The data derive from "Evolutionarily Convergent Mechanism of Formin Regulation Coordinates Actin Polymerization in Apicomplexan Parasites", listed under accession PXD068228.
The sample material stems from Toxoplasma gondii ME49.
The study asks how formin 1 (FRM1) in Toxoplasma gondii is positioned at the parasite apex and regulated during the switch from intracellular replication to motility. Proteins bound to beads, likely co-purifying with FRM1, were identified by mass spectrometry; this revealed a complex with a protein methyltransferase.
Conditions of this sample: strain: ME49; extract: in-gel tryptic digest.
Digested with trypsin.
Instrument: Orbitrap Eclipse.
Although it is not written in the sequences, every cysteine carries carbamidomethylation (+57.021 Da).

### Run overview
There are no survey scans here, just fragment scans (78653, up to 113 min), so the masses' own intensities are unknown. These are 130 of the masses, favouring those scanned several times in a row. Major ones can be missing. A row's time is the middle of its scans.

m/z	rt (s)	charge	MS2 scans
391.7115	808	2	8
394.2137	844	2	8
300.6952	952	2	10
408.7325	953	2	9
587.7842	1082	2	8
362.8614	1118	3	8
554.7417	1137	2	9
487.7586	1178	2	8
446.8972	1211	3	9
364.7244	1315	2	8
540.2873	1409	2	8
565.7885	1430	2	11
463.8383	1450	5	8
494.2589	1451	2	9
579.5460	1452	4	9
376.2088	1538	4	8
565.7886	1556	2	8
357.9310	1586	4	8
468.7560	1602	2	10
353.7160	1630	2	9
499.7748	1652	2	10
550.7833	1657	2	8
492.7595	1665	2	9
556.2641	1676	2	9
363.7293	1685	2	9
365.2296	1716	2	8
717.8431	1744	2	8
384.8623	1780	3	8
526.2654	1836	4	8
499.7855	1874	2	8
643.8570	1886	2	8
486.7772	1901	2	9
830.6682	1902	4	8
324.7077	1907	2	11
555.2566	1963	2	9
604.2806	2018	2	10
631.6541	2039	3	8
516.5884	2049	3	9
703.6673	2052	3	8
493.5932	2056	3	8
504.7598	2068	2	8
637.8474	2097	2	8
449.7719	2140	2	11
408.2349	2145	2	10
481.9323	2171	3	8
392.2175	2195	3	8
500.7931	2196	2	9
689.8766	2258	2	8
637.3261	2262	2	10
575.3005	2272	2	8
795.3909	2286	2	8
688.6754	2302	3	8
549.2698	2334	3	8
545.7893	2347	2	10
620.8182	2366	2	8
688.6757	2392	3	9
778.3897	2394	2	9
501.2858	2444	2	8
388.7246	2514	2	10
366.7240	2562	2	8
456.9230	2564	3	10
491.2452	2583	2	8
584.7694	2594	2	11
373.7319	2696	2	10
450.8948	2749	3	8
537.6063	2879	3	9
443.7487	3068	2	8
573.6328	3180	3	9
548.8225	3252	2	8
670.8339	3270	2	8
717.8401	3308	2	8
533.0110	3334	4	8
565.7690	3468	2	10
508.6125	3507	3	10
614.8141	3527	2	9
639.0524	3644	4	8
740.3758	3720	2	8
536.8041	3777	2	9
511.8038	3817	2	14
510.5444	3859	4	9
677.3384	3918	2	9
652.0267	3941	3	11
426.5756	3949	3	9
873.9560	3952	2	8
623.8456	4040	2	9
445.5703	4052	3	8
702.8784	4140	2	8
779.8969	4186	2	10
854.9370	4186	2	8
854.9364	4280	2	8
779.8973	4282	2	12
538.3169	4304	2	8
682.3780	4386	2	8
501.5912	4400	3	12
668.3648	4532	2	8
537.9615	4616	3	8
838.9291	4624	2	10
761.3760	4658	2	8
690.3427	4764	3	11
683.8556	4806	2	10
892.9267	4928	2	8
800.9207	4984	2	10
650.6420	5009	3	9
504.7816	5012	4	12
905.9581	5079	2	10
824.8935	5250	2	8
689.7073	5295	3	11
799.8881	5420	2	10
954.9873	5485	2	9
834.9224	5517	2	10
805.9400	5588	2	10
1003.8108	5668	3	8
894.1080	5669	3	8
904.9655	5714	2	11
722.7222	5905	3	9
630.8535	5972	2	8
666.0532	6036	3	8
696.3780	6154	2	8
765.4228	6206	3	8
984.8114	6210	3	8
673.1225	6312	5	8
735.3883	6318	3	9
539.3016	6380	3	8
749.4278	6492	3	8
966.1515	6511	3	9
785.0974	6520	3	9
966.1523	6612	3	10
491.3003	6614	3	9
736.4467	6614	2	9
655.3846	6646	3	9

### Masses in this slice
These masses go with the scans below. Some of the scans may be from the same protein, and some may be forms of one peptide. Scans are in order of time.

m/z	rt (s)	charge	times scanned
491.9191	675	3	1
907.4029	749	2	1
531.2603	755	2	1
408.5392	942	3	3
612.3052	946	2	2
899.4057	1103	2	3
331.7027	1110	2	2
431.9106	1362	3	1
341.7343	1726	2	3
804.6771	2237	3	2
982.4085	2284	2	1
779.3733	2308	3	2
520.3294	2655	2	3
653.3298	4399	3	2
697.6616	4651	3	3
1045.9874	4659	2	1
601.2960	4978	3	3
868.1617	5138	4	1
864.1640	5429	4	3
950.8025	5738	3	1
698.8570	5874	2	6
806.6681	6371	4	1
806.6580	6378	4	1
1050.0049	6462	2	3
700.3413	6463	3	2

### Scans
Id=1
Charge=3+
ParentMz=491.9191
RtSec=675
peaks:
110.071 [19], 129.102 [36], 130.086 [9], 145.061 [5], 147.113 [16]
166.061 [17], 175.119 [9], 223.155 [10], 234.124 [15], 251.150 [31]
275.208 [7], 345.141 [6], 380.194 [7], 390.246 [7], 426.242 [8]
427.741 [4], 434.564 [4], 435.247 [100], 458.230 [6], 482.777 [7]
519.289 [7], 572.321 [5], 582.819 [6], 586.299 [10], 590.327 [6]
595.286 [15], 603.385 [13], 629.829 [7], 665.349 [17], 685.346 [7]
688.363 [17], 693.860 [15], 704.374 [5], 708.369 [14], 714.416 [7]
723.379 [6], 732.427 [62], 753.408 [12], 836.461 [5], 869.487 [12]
ID: SGADRVPSNAESKR, 99%
Source protein: NOL1/NOP2/sun family protein (TGME49_288530, S8EZR0)
Labelled peaks: b2 (145.061); y1 (175.119); y3 (390.246); y4 (519.289); y10^2 (572.321); b6 (586.299); y5 (590.327); y11^2 (629.829); y12^2 (665.349); y13-17^2 (685.346); y13^2 (693.860); y6 (704.374)

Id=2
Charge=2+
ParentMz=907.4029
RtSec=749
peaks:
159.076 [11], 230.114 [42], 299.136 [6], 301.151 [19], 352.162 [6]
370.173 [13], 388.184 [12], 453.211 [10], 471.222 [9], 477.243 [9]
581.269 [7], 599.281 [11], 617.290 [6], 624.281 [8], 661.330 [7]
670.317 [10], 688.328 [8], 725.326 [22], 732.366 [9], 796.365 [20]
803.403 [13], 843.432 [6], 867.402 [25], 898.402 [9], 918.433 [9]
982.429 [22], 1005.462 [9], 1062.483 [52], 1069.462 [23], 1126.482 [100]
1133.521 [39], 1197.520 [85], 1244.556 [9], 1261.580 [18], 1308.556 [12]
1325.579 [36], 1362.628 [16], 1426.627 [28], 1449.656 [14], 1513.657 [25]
ID: TGAASTQAGSDAATM(ox)NSTR, 99%
Source protein: Splicing factor U2AF family SnRNP auxilary factor large subunit, RRM domain-containing protein (TGME49_319850, A0A125YLN8)
Labelled peaks: b2 (159.076); b3 (230.114); b4 (301.151); b5-18 (370.173); b5 (388.184); b6-18 (471.222); y4 (477.243); b7-18 (599.281); b7 (617.290); y5 (624.281); y6-64 (661.330); b8-18 (670.317); b8 (688.328); y6 (725.326); y7-64 (732.366); y7 (796.365); y8-64 (803.403); y8 (867.402); parent-18^2 (898.402); y9-64 (918.433); y9 (982.429); y10-64 (1005.462); y11-64 (1062.483); y10 (1069.462); y11 (1126.482); y12-64 (1133.521); y12 (1197.520); y13-64 (1261.580); y13-17 (1308.556); y13 (1325.579); y14-64 (1362.628); y14 (1426.627); y15-64 (1449.656); y15 (1513.657)

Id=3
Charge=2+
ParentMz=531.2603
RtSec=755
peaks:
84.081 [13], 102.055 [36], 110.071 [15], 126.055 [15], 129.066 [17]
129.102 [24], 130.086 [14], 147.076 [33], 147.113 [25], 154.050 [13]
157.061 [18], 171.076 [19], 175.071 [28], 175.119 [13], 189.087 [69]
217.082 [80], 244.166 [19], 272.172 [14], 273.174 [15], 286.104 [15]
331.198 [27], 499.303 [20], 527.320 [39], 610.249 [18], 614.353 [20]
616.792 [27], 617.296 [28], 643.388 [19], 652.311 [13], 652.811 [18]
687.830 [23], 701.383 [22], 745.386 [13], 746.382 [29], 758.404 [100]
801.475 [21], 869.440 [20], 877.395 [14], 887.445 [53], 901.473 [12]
ID: SSEGSSPVSPK, 99%
Source protein: NOL1/NOP2/sun family protein (TGME49_288530, S8EZR0)
Labelled peaks: imm(K-17) (84.081); imm(E) (102.055); y1-18 (129.102); y1-17 (130.086); a2 (147.076); y1 (147.113); b2-18 (157.061); b2 (175.071); int(SE-28) (189.087); int(SE) (217.082); y2 (244.166); b3-18 (286.104); y3 (331.198); y5 (527.320); y6 (614.353); y7 (701.383); y8 (758.404); y9-18 (869.440); y9 (887.445)

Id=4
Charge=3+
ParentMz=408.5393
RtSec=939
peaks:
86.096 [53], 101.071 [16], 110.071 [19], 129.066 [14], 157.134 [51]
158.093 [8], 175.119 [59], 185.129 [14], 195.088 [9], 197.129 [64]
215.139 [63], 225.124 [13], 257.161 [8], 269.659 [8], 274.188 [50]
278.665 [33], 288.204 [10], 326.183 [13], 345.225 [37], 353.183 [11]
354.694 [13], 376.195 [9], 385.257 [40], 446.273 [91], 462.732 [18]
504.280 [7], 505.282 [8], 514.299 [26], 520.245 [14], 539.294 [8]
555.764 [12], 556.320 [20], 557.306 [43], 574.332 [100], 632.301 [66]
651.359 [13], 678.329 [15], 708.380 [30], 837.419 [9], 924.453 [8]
ID: LADSEGHEPIR, 99%
Source protein: Splicing factor U2AF family SnRNP auxilary factor large subunit, RRM domain-containing protein (TGME49_319850, A0A125YLN8)
Labelled peaks: imm(L/I) (86.096); imm(H) (110.071); a2 (157.134); y1-17 (158.093); y1 (175.119); b2 (185.129); y2 (288.204); y5^2 (326.183); y6^2 (354.694); y3 (385.257); y8^2 (462.732); y4 (514.299); y9^2 (520.245); y10^2 (555.764); y5 (651.359); y6 (708.380); y7 (837.419); y8 (924.453)

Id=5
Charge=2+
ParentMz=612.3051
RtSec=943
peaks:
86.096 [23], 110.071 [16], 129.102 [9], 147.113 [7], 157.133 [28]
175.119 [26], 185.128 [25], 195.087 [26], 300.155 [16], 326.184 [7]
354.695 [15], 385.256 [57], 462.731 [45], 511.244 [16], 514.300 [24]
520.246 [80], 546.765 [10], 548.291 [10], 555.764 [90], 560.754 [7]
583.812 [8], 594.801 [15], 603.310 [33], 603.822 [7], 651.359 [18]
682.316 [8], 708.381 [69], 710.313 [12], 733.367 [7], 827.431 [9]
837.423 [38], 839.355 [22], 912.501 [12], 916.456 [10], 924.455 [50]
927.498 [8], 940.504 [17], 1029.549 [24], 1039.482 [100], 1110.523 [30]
The same neutral mass as scan 4, in a different charge state and at about the same time. The peaks in common include scan 4's y5^2, y6, y6^2, y7, y8, y8^2, y9^2 and y10^2.
ID: LADSEGHEPIR, 99%
Source protein: Splicing factor U2AF family SnRNP auxilary factor large subunit, RRM domain-containing protein (TGME49_319850, A0A125YLN8)
Labelled peaks: imm(L/I) (86.096); imm(H) (110.071); a2 (157.133); y1 (175.119); b2 (185.128); int(GH) (195.087); b3 (300.155); y5^2 (326.184); y6^2 (354.695); y3 (385.256); y8^2 (462.731); y9-18^2 (511.244); y4 (514.300); y9^2 (520.246); y10^2 (555.764); y5 (651.359); a7 (682.316); y6 (708.381); b7 (710.313); y7 (837.423); b8 (839.355); y8 (924.455); y9 (1039.482); y10 (1110.523)

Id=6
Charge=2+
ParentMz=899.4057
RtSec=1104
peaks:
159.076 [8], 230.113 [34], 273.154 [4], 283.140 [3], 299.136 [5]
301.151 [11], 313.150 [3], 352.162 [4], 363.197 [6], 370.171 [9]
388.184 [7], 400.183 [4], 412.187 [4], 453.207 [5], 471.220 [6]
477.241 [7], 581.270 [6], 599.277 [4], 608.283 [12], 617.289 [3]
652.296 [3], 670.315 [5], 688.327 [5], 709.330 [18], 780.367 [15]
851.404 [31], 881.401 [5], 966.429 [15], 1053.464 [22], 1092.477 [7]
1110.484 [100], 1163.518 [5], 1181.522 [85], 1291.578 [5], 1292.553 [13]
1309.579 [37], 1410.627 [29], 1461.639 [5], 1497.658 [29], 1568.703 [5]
Against scan 2, the neutral mass is about 15.99 Da lighter. The peaks in common include scan 2's b2, b3, b4, b5, b7, b8 and y4. Moved by the same mass: scan 2's y5 to 608.283, y6 to 709.330, y7 to 780.367, y8 to 851.404, y9 to 966.429.
ID: TGAASTQAGSDAATMNSTR, 99%
Source protein: Splicing factor U2AF family SnRNP auxilary factor large subunit, RRM domain-containing protein (TGME49_319850, A0A125YLN8)
Labelled peaks: b2 (159.076); b3 (230.113); a4 (273.154); b4-18 (283.140); b4 (301.151); y3 (363.197); b5-18 (370.171); b5 (388.184); b6-18 (471.220); y4 (477.241); b7-18 (599.277); y5 (608.283); b7 (617.289); b8-18 (670.315); b8 (688.327); y6 (709.330); y7 (780.367); y8 (851.404); y9 (966.429); y10 (1053.464); y11-18 (1092.477); y11 (1110.484); y12-18 (1163.518); y12 (1181.522); y13-18 (1291.578); y13-17 (1292.553); y13 (1309.579); y14 (1410.627); y15 (1497.658); y16 (1568.703)

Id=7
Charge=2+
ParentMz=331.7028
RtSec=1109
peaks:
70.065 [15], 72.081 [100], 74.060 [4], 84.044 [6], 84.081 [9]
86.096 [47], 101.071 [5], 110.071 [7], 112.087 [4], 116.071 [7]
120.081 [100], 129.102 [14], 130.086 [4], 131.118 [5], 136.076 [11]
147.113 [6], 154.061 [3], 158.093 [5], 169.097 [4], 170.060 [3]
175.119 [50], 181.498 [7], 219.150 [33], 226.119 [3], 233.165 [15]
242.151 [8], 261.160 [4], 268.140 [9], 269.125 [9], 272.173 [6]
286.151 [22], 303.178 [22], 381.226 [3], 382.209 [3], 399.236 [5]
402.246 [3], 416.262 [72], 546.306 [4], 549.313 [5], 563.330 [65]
ID: unidentified

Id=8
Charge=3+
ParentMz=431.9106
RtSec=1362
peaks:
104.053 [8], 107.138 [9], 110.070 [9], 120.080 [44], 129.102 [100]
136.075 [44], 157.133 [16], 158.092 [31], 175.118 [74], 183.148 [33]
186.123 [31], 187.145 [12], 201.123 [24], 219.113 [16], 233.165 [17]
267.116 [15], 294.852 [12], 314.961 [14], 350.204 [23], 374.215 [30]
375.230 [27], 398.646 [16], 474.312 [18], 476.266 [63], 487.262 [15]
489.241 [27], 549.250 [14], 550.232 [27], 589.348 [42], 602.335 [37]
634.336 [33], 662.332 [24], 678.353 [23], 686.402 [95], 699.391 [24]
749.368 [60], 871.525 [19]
ID: KYMGKPLAMVR, 99%
Source protein: Splicing factor U2AF family SnRNP auxilary factor large subunit, RRM domain-containing protein (TGME49_319850, A0A125YLN8)
Labelled peaks: imm(M) (104.053); imm(Y) (136.075); y1-17 (158.092); y1 (175.118); y4 (476.266); y5 (589.348); y6 (686.402); y8 (871.525)

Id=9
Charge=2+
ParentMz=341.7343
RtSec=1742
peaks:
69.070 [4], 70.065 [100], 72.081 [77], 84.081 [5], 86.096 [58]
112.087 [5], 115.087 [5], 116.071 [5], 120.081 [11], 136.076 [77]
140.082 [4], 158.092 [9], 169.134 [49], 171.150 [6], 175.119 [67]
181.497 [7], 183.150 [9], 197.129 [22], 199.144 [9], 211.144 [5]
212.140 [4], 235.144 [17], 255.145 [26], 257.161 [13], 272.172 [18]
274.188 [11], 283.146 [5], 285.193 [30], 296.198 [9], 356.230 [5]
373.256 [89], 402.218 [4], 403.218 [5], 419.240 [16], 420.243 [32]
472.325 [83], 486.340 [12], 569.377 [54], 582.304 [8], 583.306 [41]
ID: not identified

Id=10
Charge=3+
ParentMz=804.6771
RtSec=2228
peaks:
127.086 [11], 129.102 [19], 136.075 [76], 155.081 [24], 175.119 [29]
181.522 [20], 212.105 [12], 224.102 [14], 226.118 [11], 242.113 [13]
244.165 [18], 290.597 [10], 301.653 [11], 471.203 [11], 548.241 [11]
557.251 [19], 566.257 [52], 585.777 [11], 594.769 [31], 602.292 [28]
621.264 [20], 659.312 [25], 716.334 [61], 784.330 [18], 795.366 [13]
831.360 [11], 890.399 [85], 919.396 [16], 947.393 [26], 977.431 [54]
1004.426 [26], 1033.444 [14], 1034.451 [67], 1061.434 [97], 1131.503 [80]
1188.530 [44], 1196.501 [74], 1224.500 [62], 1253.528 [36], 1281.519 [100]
ID: EYRGDYYGGYGPGSSSGGPQSDR, 99%
Source protein: Splicing factor U2AF family SnRNP auxilary factor large subunit, RRM domain-containing protein (TGME49_319850, A0A125YLN8)
Labelled peaks: int(GP-28) (127.086); imm(Y) (136.075); int(GP) (155.081); y1 (175.119); int(GPG) (212.105); int(PGS-18) (224.102); int(PQ) (226.118); int(PGS) (242.113); y5^2 (301.653); y12-18^2 (557.251); y12^2 (566.257); y13^2 (594.769); y5 (602.292); b5 (621.264); y6 (659.312); y7 (716.334); b6 (784.330); y9 (890.399); a7 (919.396); b7 (947.393); y10 (977.431); a9 (1033.444); y11 (1034.451); b9 (1061.434); y12 (1131.503); y13 (1188.530); a10 (1196.501); b10 (1224.500); a11 (1253.528); b11 (1281.519)

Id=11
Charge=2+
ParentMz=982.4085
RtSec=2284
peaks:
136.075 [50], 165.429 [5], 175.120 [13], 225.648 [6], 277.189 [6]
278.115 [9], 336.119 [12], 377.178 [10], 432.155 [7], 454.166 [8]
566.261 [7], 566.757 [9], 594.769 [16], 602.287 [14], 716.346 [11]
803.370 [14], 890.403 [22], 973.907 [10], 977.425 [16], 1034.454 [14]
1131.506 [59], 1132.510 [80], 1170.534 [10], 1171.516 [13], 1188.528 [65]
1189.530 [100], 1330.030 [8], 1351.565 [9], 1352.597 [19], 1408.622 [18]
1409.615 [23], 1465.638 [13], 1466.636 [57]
Against scan 10, the neutral mass is about 448.21 Da lighter. Recurring here: scan 10's y7, y9, y10, y11, y12, y12^2, y13 and y13^2. Shifted by that mass: scan 10's b6 to 336.119 (b3 here).
ID: GDYYGGYGPGSSSGGPQSDR, 99%
Source protein: Splicing factor U2AF family SnRNP auxilary factor large subunit, RRM domain-containing protein (TGME49_319850, A0A125YLN8)
Labelled peaks: imm(Y) (136.075); y1 (175.120); int(YGG) (278.115); b3 (336.119); y3 (377.178); y12^2 (566.261); y13^2 (594.769); y5 (602.287); y7 (716.346); y8 (803.370); y9 (890.403); parent-17^2 (973.907); y10 (977.425); y11 (1034.454); y12 (1131.506); y12 isotope (1132.510); y13-18 (1170.534); y13-17 (1171.516); y13 (1188.528); y15 (1408.622); y15 isotope (1409.615); y16 (1465.638)

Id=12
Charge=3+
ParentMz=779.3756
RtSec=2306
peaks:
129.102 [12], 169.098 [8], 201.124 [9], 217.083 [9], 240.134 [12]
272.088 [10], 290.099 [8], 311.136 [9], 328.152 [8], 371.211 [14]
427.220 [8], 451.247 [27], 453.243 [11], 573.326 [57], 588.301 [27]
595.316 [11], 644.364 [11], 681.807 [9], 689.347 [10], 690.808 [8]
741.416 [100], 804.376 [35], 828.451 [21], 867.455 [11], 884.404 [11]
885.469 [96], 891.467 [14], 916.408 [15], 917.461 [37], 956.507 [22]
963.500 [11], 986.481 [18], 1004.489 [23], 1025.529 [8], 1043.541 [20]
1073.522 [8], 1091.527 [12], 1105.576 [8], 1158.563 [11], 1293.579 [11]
ID: KSESGVTDLSSSDSAGSPAPTEVK, 99%
Source protein: NOL1/NOP2/sun family protein (TGME49_288530, S8EZR0)
Labelled peaks: y1-18 (129.102); int(PA) (169.098); int(VT) (201.124); int(SE) (217.083); int(SSD-18) (272.088); int(SSD) (290.099); b3-17 (328.152); y7^2 (371.211); int(PTEV) (427.220); y5 (573.326); b6 (588.301); y6 (644.364); b14-18^2 (681.807); b7 (689.347); b14^2 (690.808); y7 (741.416); b8 (804.376); y8 (828.451); y9-18 (867.455); y9 (885.469); b9 (917.461); y10 (956.507); b10-18 (986.481); b10 (1004.489); y11-18 (1025.529); y11 (1043.541); b11-18 (1073.522); b11 (1091.527); y12 (1158.563); b13 (1293.579)

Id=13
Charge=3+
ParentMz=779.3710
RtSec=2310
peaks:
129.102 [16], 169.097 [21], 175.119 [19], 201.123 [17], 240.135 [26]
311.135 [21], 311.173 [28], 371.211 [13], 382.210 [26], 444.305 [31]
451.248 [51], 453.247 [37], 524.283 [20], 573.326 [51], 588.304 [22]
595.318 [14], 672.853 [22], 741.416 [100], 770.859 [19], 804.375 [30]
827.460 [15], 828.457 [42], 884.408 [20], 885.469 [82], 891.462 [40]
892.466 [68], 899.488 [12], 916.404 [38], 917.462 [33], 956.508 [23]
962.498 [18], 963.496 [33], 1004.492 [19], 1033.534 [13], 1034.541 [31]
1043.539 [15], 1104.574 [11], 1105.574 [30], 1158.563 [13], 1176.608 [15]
The same precursor as scan 12 and at about the same time. Recurring here: that scan's b10, y5, y7, y7^2, y9, y10, y11 and y12.
ID: KSESGVTDLSSSDSAGSPAPTEVK, 90%
Source protein: NOL1/NOP2/sun family protein (TGME49_288530, S8EZR0)
Labelled peaks: y1-18 (129.102); y7^2 (371.211); y5 (573.326); b6 (588.304); y7 (741.416); b8 (804.375); y9 (885.469); b9 (917.462); y10 (956.508); b10 (1004.492); y11 (1043.539); y12 (1158.563)

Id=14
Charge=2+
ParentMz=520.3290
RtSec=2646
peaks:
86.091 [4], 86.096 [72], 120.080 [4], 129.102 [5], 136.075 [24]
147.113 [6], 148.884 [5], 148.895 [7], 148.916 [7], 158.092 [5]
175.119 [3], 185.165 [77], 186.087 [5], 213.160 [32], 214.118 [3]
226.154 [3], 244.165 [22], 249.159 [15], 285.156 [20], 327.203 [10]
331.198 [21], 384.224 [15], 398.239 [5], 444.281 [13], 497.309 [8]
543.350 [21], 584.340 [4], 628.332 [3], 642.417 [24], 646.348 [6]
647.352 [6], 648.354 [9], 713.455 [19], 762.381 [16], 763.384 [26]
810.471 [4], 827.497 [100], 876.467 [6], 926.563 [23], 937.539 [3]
ID: IVNAVVISPK, 99%
Source protein: Splicing factor U2AF family SnRNP auxilary factor large subunit, RRM domain-containing protein (TGME49_319850, A0A125YLN8)
Labelled peaks: imm(L/I) (86.096); y1-18 (129.102); y1 (147.113); int(NA-28) (158.092); a2 (185.165); int(NA) (186.087); b2 (213.160); int(VN) (214.118); y2-18 (226.154); y2 (244.165); int(VNA) (285.156); b3 (327.203); y3 (331.198); int(VNAV) (384.224); b4 (398.239); y4 (444.281); b5 (497.309); y5 (543.350); y6 (642.417); y7 (713.455); y8-17 (810.471); y8 (827.497); y9 (926.563)

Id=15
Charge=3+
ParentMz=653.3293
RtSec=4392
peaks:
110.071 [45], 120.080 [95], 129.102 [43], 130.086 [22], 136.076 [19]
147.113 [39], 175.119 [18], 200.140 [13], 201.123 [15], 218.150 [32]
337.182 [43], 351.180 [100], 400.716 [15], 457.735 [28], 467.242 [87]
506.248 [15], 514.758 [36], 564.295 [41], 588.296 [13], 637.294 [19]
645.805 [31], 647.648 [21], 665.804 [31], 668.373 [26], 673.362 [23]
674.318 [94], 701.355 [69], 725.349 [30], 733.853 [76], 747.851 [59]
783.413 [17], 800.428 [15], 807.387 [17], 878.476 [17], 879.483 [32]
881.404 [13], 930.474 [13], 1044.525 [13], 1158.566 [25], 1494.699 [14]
ID: RFYPHVNNFDGFFVAK, 99%
Source protein: NOL1/NOP2/sun family protein (TGME49_288530, S8EZR0)
Labelled peaks: imm(H) (110.071); imm(F) (120.080); y1-18 (129.102); y1-17 (130.086); imm(Y) (136.076); y1 (147.113); y2-18 (200.140); y2-17 (201.123); y2 (218.150); b5^2 (351.180); b6^2 (400.716); b7^2 (457.735); b3 (467.242); b8-17^2 (506.248); b8^2 (514.758); b4 (564.295); b9^2 (588.296); b10-17^2 (637.294); b10^2 (645.805); parent-17^3 (647.648); b11-17^2 (665.804); y6 (668.373); a5 (673.362); b11^2 (674.318); b5 (701.355); b12^2 (747.851); y7 (783.413); b6 (800.428); y8 (930.474); y9 (1044.525); y10 (1158.566); b12 (1494.699)

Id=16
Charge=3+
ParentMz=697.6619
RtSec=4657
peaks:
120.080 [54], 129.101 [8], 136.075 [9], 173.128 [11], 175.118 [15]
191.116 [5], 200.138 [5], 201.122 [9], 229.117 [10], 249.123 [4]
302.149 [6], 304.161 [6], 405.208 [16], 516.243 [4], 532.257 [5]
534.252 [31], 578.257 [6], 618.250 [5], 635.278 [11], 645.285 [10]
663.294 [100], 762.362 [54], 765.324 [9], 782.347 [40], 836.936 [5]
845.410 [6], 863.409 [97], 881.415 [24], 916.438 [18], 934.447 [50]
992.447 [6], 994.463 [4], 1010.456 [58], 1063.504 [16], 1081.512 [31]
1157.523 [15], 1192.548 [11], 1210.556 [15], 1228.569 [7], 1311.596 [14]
ID: DKGNYGFVEFATVEETER, 98%
Source protein: Splicing factor U2AF family SnRNP auxilary factor large subunit, RRM domain-containing protein (TGME49_319850, A0A125YLN8)
Labelled peaks: imm(F) (120.080); imm(Y) (136.075); int(TV-28) (173.128); y1 (175.118); int(TV) (201.122); int(VE) (229.117); y2 (304.161); y3 (405.208); y4-18 (516.243); y9-18^2 (532.257); y4 (534.252); b5 (578.257); b6-17 (618.250); b6 (635.278); y5-18 (645.285); y5 (663.294); y6 (762.362); b7-17 (765.324); b7 (782.347); y7 (863.409); b8 (881.415); y8-18 (916.438); y8 (934.447); b9-18 (992.447); b9 (1010.456); y9-18 (1063.504); y9 (1081.512); b10 (1157.523); y10-18 (1192.548); y10 (1210.556); b11 (1228.569); b12-18 (1311.596)

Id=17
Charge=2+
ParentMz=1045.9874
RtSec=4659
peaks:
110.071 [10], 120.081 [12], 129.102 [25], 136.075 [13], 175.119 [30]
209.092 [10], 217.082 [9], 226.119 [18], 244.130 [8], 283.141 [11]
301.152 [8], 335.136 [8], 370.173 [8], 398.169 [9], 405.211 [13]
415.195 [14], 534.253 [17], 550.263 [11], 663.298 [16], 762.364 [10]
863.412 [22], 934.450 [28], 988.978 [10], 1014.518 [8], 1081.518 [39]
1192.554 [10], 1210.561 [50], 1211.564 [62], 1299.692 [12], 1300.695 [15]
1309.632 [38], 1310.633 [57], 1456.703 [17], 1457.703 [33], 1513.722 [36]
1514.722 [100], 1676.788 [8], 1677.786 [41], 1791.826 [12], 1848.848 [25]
Same neutral mass as scan 16, in a different charge state and at about the same time. Shared peaks include that scan's y3, y4, y5, y6, y7, y8, y9 and y10.
ID: DKGNYGFVEFATVEETER, 99%
Source protein: Splicing factor U2AF family SnRNP auxilary factor large subunit, RRM domain-containing protein (TGME49_319850, A0A125YLN8)
Labelled peaks: imm(F) (120.081); imm(Y) (136.075); y1 (175.119); b2-18 (226.119); b2 (244.130); b3-18 (283.141); b3 (301.152); int(GNY) (335.136); b4-17 (398.169); y3 (405.211); b4 (415.195); y4 (534.253); y5 (663.298); y6 (762.364); y7 (863.412); y8 (934.450); y9 (1081.518); y10-18 (1192.554); y10 (1210.561); y10 isotope (1211.564); y11 (1309.632); y11 isotope (1310.633); y12 (1456.703); y13 (1513.722); y14 (1676.788)

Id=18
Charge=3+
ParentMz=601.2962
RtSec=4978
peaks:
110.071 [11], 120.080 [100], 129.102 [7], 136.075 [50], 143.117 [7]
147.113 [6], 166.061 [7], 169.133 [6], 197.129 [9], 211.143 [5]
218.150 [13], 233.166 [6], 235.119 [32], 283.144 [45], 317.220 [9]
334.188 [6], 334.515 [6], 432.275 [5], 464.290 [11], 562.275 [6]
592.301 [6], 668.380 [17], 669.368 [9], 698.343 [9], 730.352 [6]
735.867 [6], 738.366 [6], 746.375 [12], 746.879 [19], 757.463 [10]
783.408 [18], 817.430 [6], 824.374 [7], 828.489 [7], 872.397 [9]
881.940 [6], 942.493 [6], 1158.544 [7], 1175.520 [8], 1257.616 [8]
Relative to scan 15, this peptide measures about 156.10 Da lighter. The peaks in common include scan 15's y1, y2, y6, y7 and y10.
ID: FYPHVNNFDGFFVAK, 99%
Source protein: NOL1/NOP2/sun family protein (TGME49_288530, S8EZR0)
Labelled peaks: imm(H) (110.071); imm(F) (120.080); y1-18 (129.102); imm(Y) (136.075); y1 (147.113); y2 (218.150); int(PH) (235.119); a2 (283.144); y3 (317.220); int(PHV) (334.188); y4 (464.290); int(PHVNN) (562.275); y6 (668.380); y13^2 (746.375); y13^2 isotope (746.879); y7 (783.408); b7 (872.397); y10 (1158.544); y11 (1257.616)

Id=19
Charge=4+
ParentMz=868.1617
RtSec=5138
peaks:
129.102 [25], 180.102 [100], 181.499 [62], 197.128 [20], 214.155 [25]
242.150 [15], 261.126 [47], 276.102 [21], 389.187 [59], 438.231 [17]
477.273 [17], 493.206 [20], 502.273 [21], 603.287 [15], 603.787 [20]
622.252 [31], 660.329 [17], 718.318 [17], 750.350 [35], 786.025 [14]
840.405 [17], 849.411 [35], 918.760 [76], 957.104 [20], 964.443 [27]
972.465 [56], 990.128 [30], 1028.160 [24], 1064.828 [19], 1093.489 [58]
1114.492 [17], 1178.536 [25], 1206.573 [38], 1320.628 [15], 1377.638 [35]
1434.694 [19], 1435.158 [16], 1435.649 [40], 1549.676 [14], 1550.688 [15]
ID: IM(ox)QIVDPSTLKEQEEYDDLLEDVKEGCEK, 99%
Source protein: Splicing factor U2AF family SnRNP auxilary factor large subunit, RRM domain-containing protein (TGME49_319850, A0A125YLN8)
Labelled peaks: y1-18 (129.102); b2-64 (197.128); int(QI-28) (214.155); int(QI) (242.150); b2 (261.126); int(M(ox)Q) (276.102); b3 (389.187); y4 (493.206); b4 (502.273); y10^2 (603.787); y5 (622.252); y11^2 (660.329); y6 (750.350); y19^3 (786.025); y7 (849.411); y23^3 (918.760); y24^3 (957.104); y8 (964.443); y25^3 (990.128); y9 (1093.489); y18^2 (1114.492); y19^2 (1178.536); y10 (1206.573); y23^2 (1377.638); y12 (1434.694); y24^2 (1435.158); y24^2 isotope (1435.649)

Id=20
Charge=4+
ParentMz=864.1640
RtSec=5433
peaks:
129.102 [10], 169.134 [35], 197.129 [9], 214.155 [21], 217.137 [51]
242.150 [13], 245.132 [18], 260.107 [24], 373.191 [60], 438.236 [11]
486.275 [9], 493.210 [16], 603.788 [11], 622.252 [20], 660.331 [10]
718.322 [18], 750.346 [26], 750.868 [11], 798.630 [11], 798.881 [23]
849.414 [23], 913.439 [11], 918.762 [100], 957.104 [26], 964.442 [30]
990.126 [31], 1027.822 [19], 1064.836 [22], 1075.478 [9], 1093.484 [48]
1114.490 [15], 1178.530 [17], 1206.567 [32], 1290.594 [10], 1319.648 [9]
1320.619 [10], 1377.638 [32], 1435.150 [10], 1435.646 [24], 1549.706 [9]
Relative to scan 19, this peptide measures about 15.99 Da lighter. The peaks in common include scan 19's y11^2, y18^2, y19^2, y23^2, y23^3, y24^2, y24^3 and y25^3. Shifted by that mass: that scan's b2 to 245.132, b3 to 373.191, b4 to 486.275.
ID: IMQIVDPSTLKEQEEYDDLLEDVKEGCEK, 99%
Source protein: Splicing factor U2AF family SnRNP auxilary factor large subunit, RRM domain-containing protein (TGME49_319850, A0A125YLN8)
Labelled peaks: y1-18 (129.102); int(QI-28) (214.155); a2 (217.137); int(QI) (242.150); b2 (245.132); int(MQ) (260.107); b3 (373.191); b4 (486.275); y4 (493.210); y10^2 (603.788); y5 (622.252); y11^2 (660.331); y6 (750.346); y7 (849.414); y23^3 (918.762); y24^3 (957.104); y8 (964.442); y25^3 (990.126); y26^3 (1027.822); y9-18 (1075.478); y9 (1093.484); y18^2 (1114.490); y19^2 (1178.530); y10 (1206.567); y11 (1319.648); y23^2 (1377.638); y24^2 (1435.150); y24^2 isotope (1435.646); y13 (1549.706)

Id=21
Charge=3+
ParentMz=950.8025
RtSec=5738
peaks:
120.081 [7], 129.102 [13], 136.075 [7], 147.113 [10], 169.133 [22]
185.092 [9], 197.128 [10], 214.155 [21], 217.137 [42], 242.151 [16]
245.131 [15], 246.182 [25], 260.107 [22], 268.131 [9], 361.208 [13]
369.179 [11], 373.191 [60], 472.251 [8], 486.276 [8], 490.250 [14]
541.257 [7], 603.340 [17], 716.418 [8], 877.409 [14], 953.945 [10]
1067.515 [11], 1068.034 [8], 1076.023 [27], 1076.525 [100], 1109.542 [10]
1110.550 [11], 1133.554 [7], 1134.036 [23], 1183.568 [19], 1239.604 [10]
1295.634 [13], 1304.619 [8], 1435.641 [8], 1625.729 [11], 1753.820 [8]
Against scan 20, this peptide measures about 603.24 Da lighter. Recurring here: scan 20's b2, b3 and b4. Shifted by that mass, divided by the ion's charge: scan 20's y8 to 361.208 (y3 here), y9 to 490.250 (y4 here), y10 to 603.340 (y5 here), y11 to 716.418 (y6 here), y23^2 to 1076.023 (y18^2 here).
ID: IMQIVDPSTLKEQEEYDDLLEDVK, 99%
Source protein: Splicing factor U2AF family SnRNP auxilary factor large subunit, RRM domain-containing protein (TGME49_319850, A0A125YLN8)
Labelled peaks: y1-18 (129.102); imm(Y) (136.075); y1 (147.113); int(PS) (185.092); int(QI-28) (214.155); a2 (217.137); int(QI) (242.151); b2 (245.131); y2 (246.182); int(MQ) (260.107); y3 (361.208); b3 (373.191); b4 (486.276); y4 (490.250); y5 (603.340); y6 (716.418); y18-17^2 (1067.515); y18^2 (1076.023); y9 (1109.542); y9 isotope (1110.550); y19^2 (1133.554); y21^2 (1239.604)

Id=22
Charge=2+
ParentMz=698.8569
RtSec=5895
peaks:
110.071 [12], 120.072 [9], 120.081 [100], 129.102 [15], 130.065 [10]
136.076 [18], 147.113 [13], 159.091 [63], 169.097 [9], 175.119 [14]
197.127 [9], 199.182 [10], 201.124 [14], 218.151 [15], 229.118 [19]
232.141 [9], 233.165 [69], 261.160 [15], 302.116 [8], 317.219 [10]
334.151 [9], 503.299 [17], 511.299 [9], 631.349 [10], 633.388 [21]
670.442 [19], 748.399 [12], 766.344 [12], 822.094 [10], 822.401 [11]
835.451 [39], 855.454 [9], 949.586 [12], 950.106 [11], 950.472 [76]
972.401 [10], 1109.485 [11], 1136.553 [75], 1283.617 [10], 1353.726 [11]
ID: LFWDGFQWVAK, 99%
Source protein: Splicing factor U2AF family SnRNP auxilary factor large subunit, RRM domain-containing protein (TGME49_319850, A0A125YLN8)
Labelled peaks: imm(F) (120.081); y1-18 (129.102); y1 (147.113); imm(W) (159.091); y2-17 (201.124); y2 (218.151); a2 (233.165); b2 (261.160); int(WD) (302.116); y3 (317.219); y4 (503.299); y5 (631.349); y7 (835.451); y8 (950.472); y9 (1136.553); y10 (1283.617)

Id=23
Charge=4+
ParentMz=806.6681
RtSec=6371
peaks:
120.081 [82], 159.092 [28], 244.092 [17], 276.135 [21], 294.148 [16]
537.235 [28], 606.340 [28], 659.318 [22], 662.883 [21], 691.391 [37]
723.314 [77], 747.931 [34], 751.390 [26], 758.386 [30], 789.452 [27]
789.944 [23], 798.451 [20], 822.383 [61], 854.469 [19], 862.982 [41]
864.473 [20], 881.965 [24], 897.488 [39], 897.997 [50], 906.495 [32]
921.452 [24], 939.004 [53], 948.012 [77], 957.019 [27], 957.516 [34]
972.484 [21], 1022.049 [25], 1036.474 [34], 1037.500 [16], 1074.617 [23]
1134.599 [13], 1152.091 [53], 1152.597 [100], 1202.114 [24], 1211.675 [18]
ID: RLYFGNLPLHLGLTESTFQDVVWNEM(ox)K, 90%
Source protein: Splicing factor U2AF family SnRNP auxilary factor large subunit, RRM domain-containing protein (TGME49_319850, A0A125YLN8)
Labelled peaks: imm(F) (120.081); imm(W) (159.092); int(QD) (244.092); int(FQ) (276.135); y2 (294.148); y4 (537.235); b10^2 (606.340); y5-64 (659.318); b11^2 (662.883); b12^2 (691.391); y5 (723.314); b13^2 (747.931); b6 (751.390); y6-64 (758.386); b14-18^2 (789.452); b14-17^2 (789.944); b14^2 (798.451); y6 (822.383); b15-17^2 (854.469); b15^2 (862.982); b7 (864.473); b16-18^2 (897.488); b16-18^2 isotope (897.997); b16^2 (906.495); y7 (921.452); b17-18^2 (948.012); b17^2 (957.019); b17^2 isotope (957.516); y8-64 (972.484); b18-17^2 (1022.049); y8 (1036.474); b9 (1074.617); b20^2 (1152.091); b20^2 isotope (1152.597); b10 (1211.675)

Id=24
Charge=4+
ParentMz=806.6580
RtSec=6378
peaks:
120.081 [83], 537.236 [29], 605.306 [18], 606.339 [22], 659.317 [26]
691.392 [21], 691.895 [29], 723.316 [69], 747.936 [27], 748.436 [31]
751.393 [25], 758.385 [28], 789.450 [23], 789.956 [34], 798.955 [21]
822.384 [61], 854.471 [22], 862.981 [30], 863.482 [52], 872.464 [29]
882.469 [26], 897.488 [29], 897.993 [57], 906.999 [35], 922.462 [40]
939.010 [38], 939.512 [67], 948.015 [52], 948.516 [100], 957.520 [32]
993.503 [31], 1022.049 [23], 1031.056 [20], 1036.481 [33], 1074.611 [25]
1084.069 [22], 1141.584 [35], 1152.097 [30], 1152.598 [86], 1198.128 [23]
The same precursor as scan 23 and at about the same time. Shared peaks include scan 23's b12^2, b13^2, b15^2, b20^2, y4, y5, y6 and y8.
ID: RLYFGNLPLHLGLTESTFQDVVWNEM(ox)K, 90%
Source protein: Splicing factor U2AF family SnRNP auxilary factor large subunit, RRM domain-containing protein (TGME49_319850, A0A125YLN8)
Labelled peaks: imm(F) (120.081); y4 (537.236); b10^2 (606.339); y5-64 (659.317); b12^2 (691.392); b12^2 isotope (691.895); y5 (723.316); b13^2 (747.936); b13^2 isotope (748.436); b6 (751.393); y6-64 (758.385); b14-18^2 (789.450); b14-18^2 isotope (789.956); y6 (822.384); b15-17^2 (854.471); b15^2 (862.981); b15^2 isotope (863.482); b16-18^2 (897.488); b16-18^2 isotope (897.993); b17-18^2 (948.015); b17-17^2 (948.516); b18-17^2 (1022.049); y8 (1036.481); b9 (1074.611); b20^2 (1152.097)

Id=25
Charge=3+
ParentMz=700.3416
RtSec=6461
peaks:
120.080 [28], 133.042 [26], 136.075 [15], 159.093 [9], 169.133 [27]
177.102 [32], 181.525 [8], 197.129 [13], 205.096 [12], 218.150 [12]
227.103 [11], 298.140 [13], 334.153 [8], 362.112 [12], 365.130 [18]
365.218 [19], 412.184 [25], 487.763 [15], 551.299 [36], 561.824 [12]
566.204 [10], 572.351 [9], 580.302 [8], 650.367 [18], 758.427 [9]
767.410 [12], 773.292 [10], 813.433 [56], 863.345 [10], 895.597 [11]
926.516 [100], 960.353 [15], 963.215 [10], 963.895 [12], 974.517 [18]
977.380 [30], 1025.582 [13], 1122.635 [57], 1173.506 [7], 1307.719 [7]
ID: GFCSNPEANPVLYVWFAK, 99%
Source protein: Splicing factor U2AF family SnRNP auxilary factor large subunit, RRM domain-containing protein (TGME49_319850, A0A125YLN8)
Labelled peaks: imm(F) (120.080); imm(C(cam)) (133.042); imm(Y) (136.075); imm(W) (159.093); int(PV-28) (169.133); a2 (177.102); int(PV) (197.129); b2 (205.096); y2 (218.150); int(PE) (227.103); int(PEA) (298.140); int(CSN) (362.112); b3 (365.130); y3 (365.218); int(NPEA) (412.184); y4 (551.299); y9^2 (561.824); b5 (566.204); y5 (650.367); int(PVLYVW) (758.427); y13^2 (767.410); y6 (813.433); b8 (863.345); y7 (926.516); b9-17 (960.353); b9 (977.380); y8 (1025.582); y9 (1122.635); b11 (1173.506); y11 (1307.719)

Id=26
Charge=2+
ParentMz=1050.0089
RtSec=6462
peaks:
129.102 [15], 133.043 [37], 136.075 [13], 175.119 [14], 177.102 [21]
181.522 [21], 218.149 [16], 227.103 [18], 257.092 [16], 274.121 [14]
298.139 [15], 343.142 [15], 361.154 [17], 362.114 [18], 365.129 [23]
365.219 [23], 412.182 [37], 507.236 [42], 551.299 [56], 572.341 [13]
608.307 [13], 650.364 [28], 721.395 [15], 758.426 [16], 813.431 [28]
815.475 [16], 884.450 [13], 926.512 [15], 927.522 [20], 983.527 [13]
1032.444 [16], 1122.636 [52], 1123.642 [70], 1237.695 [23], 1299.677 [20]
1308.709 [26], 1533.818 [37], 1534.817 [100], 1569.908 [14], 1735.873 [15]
Same neutral mass as scan 25, in a different charge state and at about the same time. Shared peaks include that scan's b3, y2, y3, y4, y5, y6, y7 and y9.
ID: GFCSNPEANPVLYVWFAK, 99%
Source protein: Splicing factor U2AF family SnRNP auxilary factor large subunit, RRM domain-containing protein (TGME49_319850, A0A125YLN8)
Labelled peaks: y1-18 (129.102); imm(C(cam)) (133.043); imm(Y) (136.075); a2 (177.102); y2 (218.149); int(PEA) (298.139); int(CSN) (362.114); b3 (365.129); y3 (365.219); int(NPEA) (412.182); y4 (551.299); int(PEANPV) (608.307); y5 (650.364); int(PVLYVW) (758.426); y6 (813.431); y7 (926.512); y9 (1122.636); y9 isotope (1123.642); y13 (1533.818)

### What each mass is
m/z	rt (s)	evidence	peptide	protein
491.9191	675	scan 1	SGADRVPSNAESKR	NOL1/NOP2/sun family protein (S8EZR0)
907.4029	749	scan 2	TGAASTQAGSDAATM(ox)NSTR	Splicing factor U2AF family SnRNP auxilary factor large subunit, RRM domain-containing protein (A0A125YLN8)
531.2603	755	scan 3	SSEGSSPVSPK	NOL1/NOP2/sun family protein (S8EZR0)
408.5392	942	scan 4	LADSEGHEPIR	Splicing factor U2AF family SnRNP auxilary factor large subunit, RRM domain-containing protein (A0A125YLN8)
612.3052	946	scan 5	LADSEGHEPIR	Splicing factor U2AF family SnRNP auxilary factor large subunit, RRM domain-containing protein (A0A125YLN8)
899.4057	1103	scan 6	TGAASTQAGSDAATMNSTR	Splicing factor U2AF family SnRNP auxilary factor large subunit, RRM domain-containing protein (A0A125YLN8)
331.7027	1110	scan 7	unknown	-
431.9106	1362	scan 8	KYMGKPLAMVR	Splicing factor U2AF family SnRNP auxilary factor large subunit, RRM domain-containing protein (A0A125YLN8)
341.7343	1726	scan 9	unknown	-
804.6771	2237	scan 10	EYRGDYYGGYGPGSSSGGPQSDR	Splicing factor U2AF family SnRNP auxilary factor large subunit, RRM domain-containing protein (A0A125YLN8)
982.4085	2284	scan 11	GDYYGGYGPGSSSGGPQSDR	Splicing factor U2AF family SnRNP auxilary factor large subunit, RRM domain-containing protein (A0A125YLN8)
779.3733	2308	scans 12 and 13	KSESGVTDLSSSDSAGSPAPTEVK	NOL1/NOP2/sun family protein (S8EZR0)
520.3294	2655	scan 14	IVNAVVISPK	Splicing factor U2AF family SnRNP auxilary factor large subunit, RRM domain-containing protein (A0A125YLN8)
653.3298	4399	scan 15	RFYPHVNNFDGFFVAK	NOL1/NOP2/sun family protein (S8EZR0)
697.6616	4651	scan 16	DKGNYGFVEFATVEETER	Splicing factor U2AF family SnRNP auxilary factor large subunit, RRM domain-containing protein (A0A125YLN8)
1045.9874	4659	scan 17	DKGNYGFVEFATVEETER	Splicing factor U2AF family SnRNP auxilary factor large subunit, RRM domain-containing protein (A0A125YLN8)
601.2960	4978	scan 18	FYPHVNNFDGFFVAK	NOL1/NOP2/sun family protein (S8EZR0)
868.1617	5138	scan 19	IM(ox)QIVDPSTLKEQEEYDDLLEDVKEGCEK	Splicing factor U2AF family SnRNP auxilary factor large subunit, RRM domain-containing protein (A0A125YLN8)
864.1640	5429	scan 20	IMQIVDPSTLKEQEEYDDLLEDVKEGCEK	Splicing factor U2AF family SnRNP auxilary factor large subunit, RRM domain-containing protein (A0A125YLN8)
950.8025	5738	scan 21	IMQIVDPSTLKEQEEYDDLLEDVK	Splicing factor U2AF family SnRNP auxilary factor large subunit, RRM domain-containing protein (A0A125YLN8)
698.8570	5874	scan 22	LFWDGFQWVAK	Splicing factor U2AF family SnRNP auxilary factor large subunit, RRM domain-containing protein (A0A125YLN8)
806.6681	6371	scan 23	RLYFGNLPLHLGLTESTFQDVVWNEM(ox)K	Splicing factor U2AF family SnRNP auxilary factor large subunit, RRM domain-containing protein (A0A125YLN8)
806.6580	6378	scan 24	RLYFGNLPLHLGLTESTFQDVVWNEM(ox)K	Splicing factor U2AF family SnRNP auxilary factor large subunit, RRM domain-containing protein (A0A125YLN8)
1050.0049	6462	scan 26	GFCSNPEANPVLYVWFAK	Splicing factor U2AF family SnRNP auxilary factor large subunit, RRM domain-containing protein (A0A125YLN8)
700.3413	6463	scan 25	GFCSNPEANPVLYVWFAK	Splicing factor U2AF family SnRNP auxilary factor large subunit, RRM domain-containing protein (A0A125YLN8)

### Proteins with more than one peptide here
- Scans 1, 3, 12, 13, 15 and 18: 5 peptides of NOL1/NOP2/sun family protein (TGME49_288530, S8EZR0). These scans cover residues 572-587, 662-675, 702-712 and 738-761 of its 804 residues.
- Scans 2, 4, 5, 6, 8, 10, 11, 14, 16, 17, 19, 20, 21, 22, 23, 24, 25 and 26: 12 peptides of Splicing factor U2AF family SnRNP auxilary factor large subunit, RRM domain-containing protein (TGME49_319850, A0A125YLN8). These scans cover residues 50-72, 224-264, 268-294, 297-332, 396-424, 428-437 and 470-480 of its 495 residues.